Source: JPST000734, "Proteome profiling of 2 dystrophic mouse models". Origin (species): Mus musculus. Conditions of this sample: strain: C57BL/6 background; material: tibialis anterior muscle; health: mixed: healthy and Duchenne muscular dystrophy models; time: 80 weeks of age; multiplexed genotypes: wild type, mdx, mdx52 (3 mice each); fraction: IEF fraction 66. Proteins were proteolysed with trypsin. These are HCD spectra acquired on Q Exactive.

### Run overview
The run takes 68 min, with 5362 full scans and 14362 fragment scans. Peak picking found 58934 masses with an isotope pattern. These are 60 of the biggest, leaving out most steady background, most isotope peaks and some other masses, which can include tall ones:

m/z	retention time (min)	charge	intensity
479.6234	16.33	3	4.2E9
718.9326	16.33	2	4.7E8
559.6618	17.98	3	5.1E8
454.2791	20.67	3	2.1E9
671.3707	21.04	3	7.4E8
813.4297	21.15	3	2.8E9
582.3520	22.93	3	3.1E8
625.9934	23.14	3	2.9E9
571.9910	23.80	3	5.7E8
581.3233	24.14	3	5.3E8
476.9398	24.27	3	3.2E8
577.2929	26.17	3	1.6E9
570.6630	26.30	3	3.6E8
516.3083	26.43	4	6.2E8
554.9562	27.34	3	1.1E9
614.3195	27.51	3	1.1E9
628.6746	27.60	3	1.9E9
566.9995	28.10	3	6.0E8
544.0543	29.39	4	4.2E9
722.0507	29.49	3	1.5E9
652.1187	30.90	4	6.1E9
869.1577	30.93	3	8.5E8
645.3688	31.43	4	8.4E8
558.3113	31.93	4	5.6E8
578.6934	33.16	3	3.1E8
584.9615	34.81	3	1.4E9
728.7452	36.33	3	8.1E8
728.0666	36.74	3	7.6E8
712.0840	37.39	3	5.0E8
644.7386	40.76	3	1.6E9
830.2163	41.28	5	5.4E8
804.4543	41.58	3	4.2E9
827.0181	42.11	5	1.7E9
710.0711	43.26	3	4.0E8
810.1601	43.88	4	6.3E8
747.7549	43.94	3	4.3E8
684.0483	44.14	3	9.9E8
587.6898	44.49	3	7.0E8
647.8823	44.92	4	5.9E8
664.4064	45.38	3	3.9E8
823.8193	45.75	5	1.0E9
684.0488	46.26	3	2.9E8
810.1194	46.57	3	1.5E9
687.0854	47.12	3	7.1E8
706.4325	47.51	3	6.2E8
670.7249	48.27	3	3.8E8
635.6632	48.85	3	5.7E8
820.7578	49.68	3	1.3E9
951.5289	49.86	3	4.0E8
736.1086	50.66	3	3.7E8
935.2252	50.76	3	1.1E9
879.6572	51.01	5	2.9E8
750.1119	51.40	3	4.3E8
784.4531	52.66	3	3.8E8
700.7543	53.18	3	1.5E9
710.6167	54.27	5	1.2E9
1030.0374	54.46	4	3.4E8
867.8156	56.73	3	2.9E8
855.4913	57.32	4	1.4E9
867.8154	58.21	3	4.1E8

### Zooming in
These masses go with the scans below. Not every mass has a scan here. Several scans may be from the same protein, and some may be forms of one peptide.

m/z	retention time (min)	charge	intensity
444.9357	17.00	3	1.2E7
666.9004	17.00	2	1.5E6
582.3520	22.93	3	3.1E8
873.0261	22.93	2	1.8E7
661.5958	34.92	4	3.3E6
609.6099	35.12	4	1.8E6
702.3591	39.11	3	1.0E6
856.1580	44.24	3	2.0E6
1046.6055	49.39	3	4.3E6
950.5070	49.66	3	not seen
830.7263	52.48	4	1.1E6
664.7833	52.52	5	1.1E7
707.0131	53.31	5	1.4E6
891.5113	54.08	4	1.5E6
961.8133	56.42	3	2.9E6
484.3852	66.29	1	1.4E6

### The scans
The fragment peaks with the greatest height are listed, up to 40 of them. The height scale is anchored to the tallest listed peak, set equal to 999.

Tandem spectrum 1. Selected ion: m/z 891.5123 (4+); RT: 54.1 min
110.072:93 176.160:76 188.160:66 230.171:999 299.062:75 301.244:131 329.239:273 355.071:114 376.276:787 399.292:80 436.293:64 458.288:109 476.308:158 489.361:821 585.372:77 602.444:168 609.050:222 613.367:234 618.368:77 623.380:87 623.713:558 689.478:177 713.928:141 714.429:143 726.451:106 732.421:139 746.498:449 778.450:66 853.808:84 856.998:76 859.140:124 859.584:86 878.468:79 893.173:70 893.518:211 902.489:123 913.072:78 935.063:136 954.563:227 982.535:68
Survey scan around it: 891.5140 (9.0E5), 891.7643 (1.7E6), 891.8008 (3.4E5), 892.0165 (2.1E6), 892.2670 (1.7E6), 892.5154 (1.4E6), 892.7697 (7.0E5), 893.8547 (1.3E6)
ID: (tmt)-VFHILDK(tmt)DK(tmt)SGFIE(me)EDELGSILK(tmt)
Certainty: 25%
Lower-ranked matches: (tmt)-VFHILDK(tmt)DK(tmt)SGFIEE(me)DELGSILK(tmt) 25%; (tmt)-VFHILDK(tmt)DK(tmt)SGFIEEDE(me)LGSILK(tmt) 25%; (tmt)-VFHILDK(tmt)DK(tmt)SGFIEED(me)ELGSILK(tmt) 5%
Too few site-determining ions to place the modification firmly.
Protein: Parvalbumin alpha (Pvalb, P32848)
Labelled peaks (top candidate):
m/z 376.276: y(1) +K(tmt)
m/z 489.361: y(2) +L
m/z 602.444: y(3) +I
m/z 689.478: y(4) +S
m/z 746.498: y(5) +G
m/z 859.584: y(6) +L
m/z 329.239: b(1) +(tmt)-V
m/z 476.308: b(2) +F
m/z 613.367: b(3) +H
m/z 726.451: b(4) +I
m/z 954.563: b(6) +LD
m/z 713.928: b(8)²⁺ +K(tmt)D
m/z 301.244: a(1)
m/z 585.372: a(3)
m/z 110.072: imm. H
m/z 230.171: intact tag
m/z 714.429: b(8)²⁺ isotope

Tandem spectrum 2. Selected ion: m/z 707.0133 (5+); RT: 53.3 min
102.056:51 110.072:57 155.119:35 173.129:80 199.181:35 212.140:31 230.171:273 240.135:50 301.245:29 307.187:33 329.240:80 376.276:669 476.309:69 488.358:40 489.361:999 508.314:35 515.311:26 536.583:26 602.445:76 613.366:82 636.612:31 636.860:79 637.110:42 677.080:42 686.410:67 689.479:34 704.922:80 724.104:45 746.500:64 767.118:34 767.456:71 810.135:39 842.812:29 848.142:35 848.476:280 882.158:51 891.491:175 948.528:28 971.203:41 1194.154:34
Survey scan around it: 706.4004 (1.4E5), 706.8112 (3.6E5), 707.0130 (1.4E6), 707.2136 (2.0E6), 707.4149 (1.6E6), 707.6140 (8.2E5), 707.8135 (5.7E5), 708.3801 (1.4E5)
ID: (tmt)-VFHILD(-h2o)K(tmt)DK(tmt)SGFIEEDELGSILK(tmt)
Certainty: 40%
Lower-ranked matches: (tmt)-VFHILDK(tmt)D(-h2o)K(tmt)SGFIEEDELGSILK(tmt) 40%
Too few site-determining ions to place the modification firmly.
Protein: Parvalbumin alpha (Pvalb, P32848), if the peptide is right
Labelled peaks (top candidate):
m/z 376.276: y(1) +K(tmt)
m/z 489.361: y(2) +L
m/z 602.445: y(3) +I
m/z 689.479: y(4) +S
m/z 746.500: y(5) +G
m/z 329.240: b(1) +(tmt)-V
m/z 476.309: b(2) +F
m/z 613.366: b(3) +H
m/z 307.187: b(3)²⁺
m/z 704.922: b(8)²⁺
m/z 686.410: b(12)³⁺
m/z 724.104: b(13)³⁺ +I
m/z 767.118: b(14)³⁺ +E
m/z 810.135: b(15)³⁺ +E
m/z 848.476: b(16)³⁺ +D
m/z 891.491: b(17)³⁺ +E
m/z 301.245: a(1)
m/z 102.056: imm. E
m/z 110.072: imm. H
m/z 230.171: intact tag
m/z 767.456: b(14)³⁺ isotope

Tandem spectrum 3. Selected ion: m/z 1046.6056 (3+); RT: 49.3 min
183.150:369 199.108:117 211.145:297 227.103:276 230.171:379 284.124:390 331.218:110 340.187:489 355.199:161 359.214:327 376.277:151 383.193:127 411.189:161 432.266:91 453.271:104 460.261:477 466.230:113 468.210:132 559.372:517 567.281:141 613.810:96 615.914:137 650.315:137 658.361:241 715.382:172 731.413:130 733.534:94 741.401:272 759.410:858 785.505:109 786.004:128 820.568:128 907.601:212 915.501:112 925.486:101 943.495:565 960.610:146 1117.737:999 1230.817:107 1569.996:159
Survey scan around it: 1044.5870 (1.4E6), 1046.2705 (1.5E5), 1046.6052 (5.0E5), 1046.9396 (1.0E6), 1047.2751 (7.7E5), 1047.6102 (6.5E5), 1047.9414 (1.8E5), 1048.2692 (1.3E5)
ID: (tmt)-ETPTTPSPEGVTAAPLEIPISSK(tmt)K(tmt)
Certainty: 99%
Lower-ranked matches: none
Protein: Nascent polypeptide-associated complex subunit alpha, muscle-specific form (Naca, P70670)
Labelled peaks:
m/z 376.277: y(1) +K(tmt)
m/z 733.534: y(2) +K(tmt)
m/z 820.568: y(3) +S
m/z 907.601: y(4) +S
m/z 1117.737: y(6) +PI
m/z 559.372: y(6)²⁺
m/z 1230.817: y(7) +I
m/z 615.914: y(7)²⁺
m/z 1569.996: y(10) +PLE
m/z 785.505: y(10)²⁺
m/z 359.214: b(1) +(tmt)-E
m/z 460.261: b(2) +T
m/z 658.361: b(4) +PT
m/z 759.410: b(5) +T
m/z 943.495: b(7) +PS
m/z 741.401: b(5)-H2O
m/z 925.486: b(7)-H2O
m/z 331.218: a(1)
m/z 432.266: a(2)
m/z 731.413: a(5)
m/z 915.501: a(7)
m/z 183.150: internal PL-CO
m/z 199.108: internal TP
m/z 211.145: internal PL
m/z 227.103: internal PE
m/z 284.124: internal PEG
m/z 340.187: internal PLE
m/z 383.193: internal TPSP
m/z 411.189: internal PSPE
m/z 453.271: internal PLEI
m/z 468.210: internal PSPEG
m/z 567.281: internal PSPEGV
m/z 230.171: intact tag
m/z 786.004: y(10)²⁺ isotope

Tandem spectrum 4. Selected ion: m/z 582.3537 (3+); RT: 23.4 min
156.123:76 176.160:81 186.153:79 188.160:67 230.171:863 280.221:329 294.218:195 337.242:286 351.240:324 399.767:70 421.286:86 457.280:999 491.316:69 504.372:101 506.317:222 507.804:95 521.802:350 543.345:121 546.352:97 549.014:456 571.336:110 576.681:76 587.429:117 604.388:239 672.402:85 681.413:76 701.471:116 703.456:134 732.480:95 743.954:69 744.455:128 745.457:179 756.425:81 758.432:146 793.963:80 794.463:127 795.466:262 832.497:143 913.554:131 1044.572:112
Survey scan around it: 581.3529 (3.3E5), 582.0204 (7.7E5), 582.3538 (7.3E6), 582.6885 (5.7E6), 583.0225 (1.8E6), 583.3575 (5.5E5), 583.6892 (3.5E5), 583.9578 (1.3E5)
ID: (tmt)-K(tmt)NPDEVK(succ)K(tmt)
Certainty: 90%
Lower-ranked matches: none
Protein: Parvalbumin alpha (Pvalb, P32848)
Labelled peaks:
m/z 604.388: y(2) +K(succ)K(tmt)
m/z 703.456: y(3) +V
m/z 832.497: y(4) +E
m/z 1044.572: y(6) +PD
m/z 587.429: b(1) +(tmt)-K(tmt)
m/z 294.218: b(1)²⁺
m/z 701.471: b(2) +N
m/z 351.240: b(2)²⁺
m/z 399.767: b(3)²⁺ +P
m/z 913.554: b(4) +D
m/z 457.280: b(4)²⁺
m/z 521.802: b(5)²⁺ +E
m/z 571.336: b(6)²⁺ +V
m/z 576.681: parent-NH3³⁺
m/z 230.171: intact tag

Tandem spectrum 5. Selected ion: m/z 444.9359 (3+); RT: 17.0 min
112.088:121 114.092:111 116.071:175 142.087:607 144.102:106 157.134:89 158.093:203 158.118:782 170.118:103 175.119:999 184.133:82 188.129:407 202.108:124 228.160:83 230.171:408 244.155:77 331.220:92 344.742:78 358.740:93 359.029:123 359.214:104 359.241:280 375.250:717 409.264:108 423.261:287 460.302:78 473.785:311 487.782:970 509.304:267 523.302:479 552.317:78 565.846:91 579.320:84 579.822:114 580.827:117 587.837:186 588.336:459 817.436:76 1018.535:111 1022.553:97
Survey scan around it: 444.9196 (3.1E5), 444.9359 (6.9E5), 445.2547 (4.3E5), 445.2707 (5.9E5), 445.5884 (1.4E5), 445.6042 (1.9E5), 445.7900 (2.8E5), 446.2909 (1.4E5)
ID: (tmt)-EK(tmt)EEAIR
Certainty: 95%
Lower-ranked matches: none
Protein: Epidermal growth factor receptor substrate 15-like 1 (Eps15l1, Q60902)
Labelled peaks:
m/z 175.119: y(1) +R
m/z 359.241: y(3) +AI
m/z 359.214: b(1) +(tmt)-E
m/z 358.740: b(2)²⁺ +K(tmt)
m/z 423.261: b(3)²⁺ +E
m/z 487.782: b(4)²⁺ +E
m/z 523.302: b(5)²⁺ +A
m/z 158.093: y(1)-NH3
m/z 331.220: a(1)
m/z 112.088: imm. R-NH3
m/z 230.171: intact tag

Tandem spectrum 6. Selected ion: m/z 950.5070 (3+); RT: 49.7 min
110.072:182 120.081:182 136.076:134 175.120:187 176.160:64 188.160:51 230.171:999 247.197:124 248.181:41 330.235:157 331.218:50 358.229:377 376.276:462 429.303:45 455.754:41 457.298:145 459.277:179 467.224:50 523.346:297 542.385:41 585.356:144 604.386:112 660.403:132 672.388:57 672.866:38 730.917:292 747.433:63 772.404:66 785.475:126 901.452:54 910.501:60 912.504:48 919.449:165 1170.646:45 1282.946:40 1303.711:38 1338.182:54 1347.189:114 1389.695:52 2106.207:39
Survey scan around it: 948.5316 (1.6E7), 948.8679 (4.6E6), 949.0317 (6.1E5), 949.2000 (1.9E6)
ID: (tmt)-QVQSLTC(cam)EVDALK(tmt)GTNE(me)SLER
Certainty: 20%
Lower-ranked matches: (tmt)-QVQSLTC(cam)EVDALK(tmt)GTNESLE(me)R 20%
Too few site-determining ions to place the modification firmly.
Protein: Vimentin (Vim, P20152), if the peptide is right
Labelled peaks (top candidate):
m/z 175.120: y(1) +R
m/z 919.449: y(8)
m/z 730.917: y(11)²⁺ +ALK(tmt)
m/z 358.229: b(1) +(tmt)-Q
m/z 457.298: b(2) +V
m/z 585.356: b(3) +Q
m/z 672.388: b(4) +S
m/z 785.475: b(5) +L
m/z 1389.695: b(10)
m/z 330.235: a(1)
m/z 429.303: a(2)
m/z 542.385: internal ALK(tmt)
m/z 230.171: intact tag

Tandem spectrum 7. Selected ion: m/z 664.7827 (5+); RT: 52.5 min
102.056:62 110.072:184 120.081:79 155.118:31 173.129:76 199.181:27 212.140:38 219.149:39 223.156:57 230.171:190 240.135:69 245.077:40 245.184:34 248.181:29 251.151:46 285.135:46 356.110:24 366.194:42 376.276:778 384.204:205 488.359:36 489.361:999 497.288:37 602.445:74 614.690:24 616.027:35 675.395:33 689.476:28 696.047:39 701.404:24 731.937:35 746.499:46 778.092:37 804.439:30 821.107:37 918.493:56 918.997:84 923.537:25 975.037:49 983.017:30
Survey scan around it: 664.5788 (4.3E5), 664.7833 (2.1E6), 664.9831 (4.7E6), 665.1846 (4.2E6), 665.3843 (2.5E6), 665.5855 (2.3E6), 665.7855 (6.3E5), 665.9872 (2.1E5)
ID: VFHILDK(tmt)DK(tmt)SGFIEEDELGSILK(tmt)
Certainty: 90%
Lower-ranked matches: none
Protein: Parvalbumin alpha (Pvalb, P32848)
Labelled peaks:
m/z 376.276: y(1) +K(tmt)
m/z 489.361: y(2) +L
m/z 245.184: y(2)²⁺
m/z 602.445: y(3) +I
m/z 689.476: y(4) +S
m/z 746.499: y(5) +G
m/z 384.204: b(3) +VFH
m/z 497.288: b(4) +I
m/z 923.537: b(12)²⁺
m/z 616.027: b(12)³⁺
m/z 778.092: b(16)³⁺
m/z 821.107: b(17)³⁺ +E
m/z 366.194: b(3)-H2O
m/z 219.149: a(2)
m/z 223.156: internal HI-CO
m/z 245.077: internal ED
m/z 251.151: internal HI
m/z 285.135: internal FH
m/z 701.404: internal LDK(tmt)D
m/z 102.056: imm. E
m/z 110.072: imm. H
m/z 120.081: imm. F
m/z 230.171: intact tag

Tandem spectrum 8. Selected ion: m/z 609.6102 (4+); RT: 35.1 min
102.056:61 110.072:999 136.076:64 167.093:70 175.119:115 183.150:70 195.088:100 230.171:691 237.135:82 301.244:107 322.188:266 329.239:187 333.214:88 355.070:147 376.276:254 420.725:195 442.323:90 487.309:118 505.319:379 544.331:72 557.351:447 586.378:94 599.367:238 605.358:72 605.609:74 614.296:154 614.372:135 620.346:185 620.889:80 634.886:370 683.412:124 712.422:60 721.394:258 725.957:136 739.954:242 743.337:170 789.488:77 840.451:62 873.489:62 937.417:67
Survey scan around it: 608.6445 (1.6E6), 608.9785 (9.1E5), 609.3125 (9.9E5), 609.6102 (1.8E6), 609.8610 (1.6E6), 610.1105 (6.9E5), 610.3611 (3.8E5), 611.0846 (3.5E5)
ID: (tmt)-VLDGPEK(tmt)APIVHTDEK(tmt)
Certainty: 99%
Lower-ranked matches: none
Protein: Nuclear pore membrane glycoprotein 210 (Nup210, Q9QY81)
Labelled peaks:
m/z 376.276: y(1) +K(tmt)
m/z 505.319: y(2) +E
m/z 620.346: y(3) +D
m/z 721.394: y(4) +T
m/z 329.239: b(1) +(tmt)-V
m/z 442.323: b(2) +L
m/z 557.351: b(3) +D
m/z 614.372: b(4) +G
m/z 599.367: b(7)²⁺ +PEK(tmt)
m/z 634.886: b(8)²⁺ +A
m/z 683.412: b(9)²⁺ +P
m/z 739.954: b(10)²⁺ +I
m/z 789.488: b(11)²⁺ +V
m/z 487.309: y(2)-H2O
m/z 420.725: y(5)-H2O²⁺
m/z 301.244: a(1)
m/z 586.378: a(4)
m/z 605.358: parent-NH3⁴⁺
m/z 237.135: internal VH
m/z 102.056: imm. E
m/z 110.072: imm. H
m/z 230.171: intact tag
m/z 605.609: parent-NH3⁴⁺ isotope

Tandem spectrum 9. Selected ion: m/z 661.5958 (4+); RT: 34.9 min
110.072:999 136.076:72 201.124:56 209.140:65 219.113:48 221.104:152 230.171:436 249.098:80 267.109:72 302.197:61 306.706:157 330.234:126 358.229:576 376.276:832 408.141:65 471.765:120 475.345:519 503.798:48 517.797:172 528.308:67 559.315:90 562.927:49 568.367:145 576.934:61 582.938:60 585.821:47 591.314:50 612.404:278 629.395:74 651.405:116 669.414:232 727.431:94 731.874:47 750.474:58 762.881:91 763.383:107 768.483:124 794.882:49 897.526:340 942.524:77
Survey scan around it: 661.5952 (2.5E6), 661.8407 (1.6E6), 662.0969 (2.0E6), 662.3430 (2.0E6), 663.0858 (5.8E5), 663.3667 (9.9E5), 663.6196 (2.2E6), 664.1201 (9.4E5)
ID: (tmt)-QPLTVEHM(ox)YEDISQDHVK(tmt)
Certainty: 99%
Lower-ranked matches: none
Protein: Ubiquitin-like-conjugating enzyme ATG3 (Atg3, Q9CPX6)
Labelled peaks:
m/z 376.276: y(1) +K(tmt)
m/z 475.345: y(2) +V
m/z 612.404: y(3) +H
m/z 306.706: y(3)²⁺
m/z 727.431: y(4) +D
m/z 942.524: y(6) +SQ
m/z 471.765: y(6)²⁺
m/z 528.308: y(7)²⁺ +I
m/z 585.821: y(8)²⁺ +D
m/z 731.874: y(10)²⁺ +YE
m/z 358.229: b(1) +(tmt)-Q
m/z 568.367: b(3) +PL
m/z 669.414: b(4) +T
m/z 768.483: b(5) +V
m/z 897.526: b(6) +E
m/z 517.797: b(7)²⁺ +H
m/z 591.314: b(8)²⁺ +M(ox)
m/z 794.882: b(11)²⁺ +YED
m/z 651.405: b(4)-H2O
m/z 750.474: b(5)-H2O
m/z 330.234: a(1)
m/z 201.124: internal TV
m/z 249.098: internal EH-H2O
m/z 267.109: internal EH
m/z 408.141: internal YED
m/z 110.072: imm. H
m/z 136.076: imm. Y
m/z 230.171: intact tag

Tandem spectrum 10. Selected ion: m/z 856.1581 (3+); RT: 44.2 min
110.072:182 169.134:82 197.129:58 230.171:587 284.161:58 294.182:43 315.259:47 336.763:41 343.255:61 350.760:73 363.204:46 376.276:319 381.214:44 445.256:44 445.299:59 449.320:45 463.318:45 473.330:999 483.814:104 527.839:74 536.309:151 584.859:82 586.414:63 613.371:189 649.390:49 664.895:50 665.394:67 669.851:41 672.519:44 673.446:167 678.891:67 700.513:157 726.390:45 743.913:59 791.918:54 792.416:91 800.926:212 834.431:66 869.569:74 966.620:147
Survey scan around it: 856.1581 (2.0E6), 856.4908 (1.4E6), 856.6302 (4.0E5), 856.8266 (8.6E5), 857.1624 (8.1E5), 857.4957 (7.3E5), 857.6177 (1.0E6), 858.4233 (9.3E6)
ID: (tmt)-LK(tmt)PQENGMEDPPVSLPK(tmt)
Certainty: 99%
Lower-ranked matches: none
Protein: Nucleolar protein 56 (Nop56, Q9D6Z1)
Labelled peaks:
m/z 376.276: y(1) +K(tmt)
m/z 473.330: y(2) +P
m/z 586.414: y(3) +L
m/z 673.446: y(4) +S
m/z 869.569: y(6) +PV
m/z 966.620: y(7) +P
m/z 483.814: y(7)²⁺
m/z 343.255: b(1) +(tmt)-L
m/z 700.513: b(2) +K(tmt)
m/z 350.760: b(2)²⁺
m/z 463.318: b(4)²⁺ +PQ
m/z 527.839: b(5)²⁺ +E
m/z 584.859: b(6)²⁺ +N
m/z 613.371: b(7)²⁺ +G
m/z 678.891: b(8)²⁺ +M
m/z 800.926: b(10)²⁺ +ED
m/z 791.918: b(10)-H2O²⁺
m/z 792.416: b(10)-NH3²⁺
m/z 315.259: a(1)
m/z 672.519: a(2)
m/z 169.134: internal PV-CO
m/z 197.129: internal PV
m/z 284.161: internal PVS
m/z 294.182: internal PPV
m/z 381.214: internal PPVS
m/z 230.171: intact tag

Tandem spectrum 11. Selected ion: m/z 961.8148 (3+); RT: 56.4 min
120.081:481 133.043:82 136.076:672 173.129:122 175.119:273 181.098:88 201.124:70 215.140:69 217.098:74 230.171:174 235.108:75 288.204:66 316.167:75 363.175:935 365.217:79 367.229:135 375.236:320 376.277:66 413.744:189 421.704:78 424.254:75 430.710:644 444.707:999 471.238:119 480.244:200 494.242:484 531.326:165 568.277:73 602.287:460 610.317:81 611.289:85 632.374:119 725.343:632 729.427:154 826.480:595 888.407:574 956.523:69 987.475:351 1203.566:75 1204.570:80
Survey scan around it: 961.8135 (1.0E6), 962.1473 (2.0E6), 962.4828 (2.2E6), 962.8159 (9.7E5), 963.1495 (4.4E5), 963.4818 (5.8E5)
ID: (tmt)-HGGEDYVFSLLTGYC(cam)EPPTGVSLR
Certainty: 99%
Lower-ranked matches: none
Protein: Cytochrome c1, heme protein, mitochondrial (Cyc1, Q9D0M3)
Labelled peaks:
m/z 175.119: y(1) +R
m/z 288.204: y(2) +L
m/z 375.236: y(3) +S
m/z 531.326: y(5) +GV
m/z 632.374: y(6) +T
m/z 729.427: y(7) +P
m/z 365.217: y(7)²⁺
m/z 826.480: y(8) +P
m/z 413.744: y(8)²⁺
m/z 367.229: b(1) +(tmt)-H
m/z 424.254: b(2) +G
m/z 610.317: b(4) +GE
m/z 725.343: b(5) +D
m/z 363.175: b(5)²⁺
m/z 888.407: b(6) +Y
m/z 444.707: b(6)²⁺
m/z 987.475: b(7) +V
m/z 494.242: b(7)²⁺
m/z 611.289: b(9)²⁺ +FS
m/z 1203.566: b(9)-H2O
m/z 602.287: b(9)-H2O²⁺
m/z 173.129: internal SL-CO
m/z 201.124: internal SL
m/z 215.140: internal LT
m/z 217.098: internal FS-H2O
m/z 235.108: internal FS
m/z 120.081: imm. F
m/z 133.043: imm. C(cam)
m/z 136.076: imm. Y
m/z 230.171: intact tag
m/z 1204.570: b(9)-H2O isotope

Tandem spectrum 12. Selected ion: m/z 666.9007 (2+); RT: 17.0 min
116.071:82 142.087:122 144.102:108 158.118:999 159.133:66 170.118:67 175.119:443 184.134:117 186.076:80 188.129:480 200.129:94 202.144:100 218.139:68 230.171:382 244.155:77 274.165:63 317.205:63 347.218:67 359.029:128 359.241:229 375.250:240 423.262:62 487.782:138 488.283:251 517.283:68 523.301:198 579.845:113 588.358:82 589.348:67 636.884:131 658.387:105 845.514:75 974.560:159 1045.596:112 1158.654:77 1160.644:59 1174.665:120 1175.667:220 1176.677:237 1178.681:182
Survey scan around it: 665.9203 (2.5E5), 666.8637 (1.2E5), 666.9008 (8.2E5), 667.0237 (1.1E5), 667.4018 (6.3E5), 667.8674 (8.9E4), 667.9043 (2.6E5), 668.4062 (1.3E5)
Same neutral mass as scan 5, at another charge and at about the same time. Recurring here: that scan's b(4)²⁺, b(5)²⁺, y(1) and y(3).
ID: (tmt)-EK(tmt)EEAIR
Certainty: 85%
Lower-ranked matches: none
Protein: Epidermal growth factor receptor substrate 15-like 1 (Eps15l1, Q60902)
Labelled peaks:
m/z 175.119: y(1) +R
m/z 359.241: y(3) +AI
m/z 488.283: y(4) +E
m/z 845.514: b(3) +(tmt)-EK(tmt)E
m/z 974.560: b(4) +E
m/z 487.782: b(4)²⁺
m/z 1045.596: b(5) +A
m/z 523.301: b(5)²⁺
m/z 579.845: b(6)²⁺ +I
m/z 658.387: parent-NH3²⁺
m/z 230.171: intact tag

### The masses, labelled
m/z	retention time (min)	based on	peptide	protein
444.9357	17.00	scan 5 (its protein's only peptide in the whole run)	(tmt)-EK(tmt)EEAIR	Eps15l1 (rests on one peptide)
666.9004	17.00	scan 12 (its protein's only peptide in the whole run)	(tmt)-EK(tmt)EEAIR	Eps15l1 (rests on one peptide)
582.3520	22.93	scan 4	(tmt)-K(tmt)NPDEVK(succ)K(tmt)	Pvalb
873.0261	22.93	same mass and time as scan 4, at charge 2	(tmt)-K(tmt)NPDEVK(succ)K(tmt)	Pvalb
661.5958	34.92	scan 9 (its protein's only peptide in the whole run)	(tmt)-QPLTVEHM(ox)YEDISQDHVK(tmt)	Atg3 (rests on one peptide)
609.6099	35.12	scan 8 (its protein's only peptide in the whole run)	(tmt)-VLDGPEK(tmt)APIVHTDEK(tmt)	Nup210 (rests on one peptide)
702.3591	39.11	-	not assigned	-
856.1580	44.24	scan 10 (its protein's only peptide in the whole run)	(tmt)-LK(tmt)PQENGMEDPPVSLPK(tmt)	Nop56 (rests on one peptide)
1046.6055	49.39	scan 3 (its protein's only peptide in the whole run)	(tmt)-ETPTTPSPEGVTAAPLEIPISSK(tmt)K(tmt)	Naca (rests on one peptide)
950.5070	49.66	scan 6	(tmt)-QVQSLTC(cam)EVDALK(tmt)GTNE(me)SLER (only a guess)	Vim, if the peptide is right
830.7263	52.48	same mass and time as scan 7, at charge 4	VFHILDK(tmt)DK(tmt)SGFIEEDELGSILK(tmt)	Pvalb
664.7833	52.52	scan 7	VFHILDK(tmt)DK(tmt)SGFIEEDELGSILK(tmt)	Pvalb
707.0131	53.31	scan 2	(tmt)-VFHILD(-h2o)K(tmt)DK(tmt)SGFIEEDELGSILK(tmt) (only a guess)	Pvalb, if the peptide is right
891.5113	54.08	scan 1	(tmt)-VFHILDK(tmt)DK(tmt)SGFIE(me)EDELGSILK(tmt) (site uncertain)	Pvalb
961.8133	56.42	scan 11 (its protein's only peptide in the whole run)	(tmt)-HGGEDYVFSLLTGYC(cam)EPPTGVSLR	Cyc1 (rests on one peptide)
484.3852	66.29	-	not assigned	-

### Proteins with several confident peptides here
- Scans 1, 4 and 7: 2 peptides of Parvalbumin alpha (Pvalb, P32848). These scans cover residues 39-69 of its 110 residues. Scan 2 may belong here too.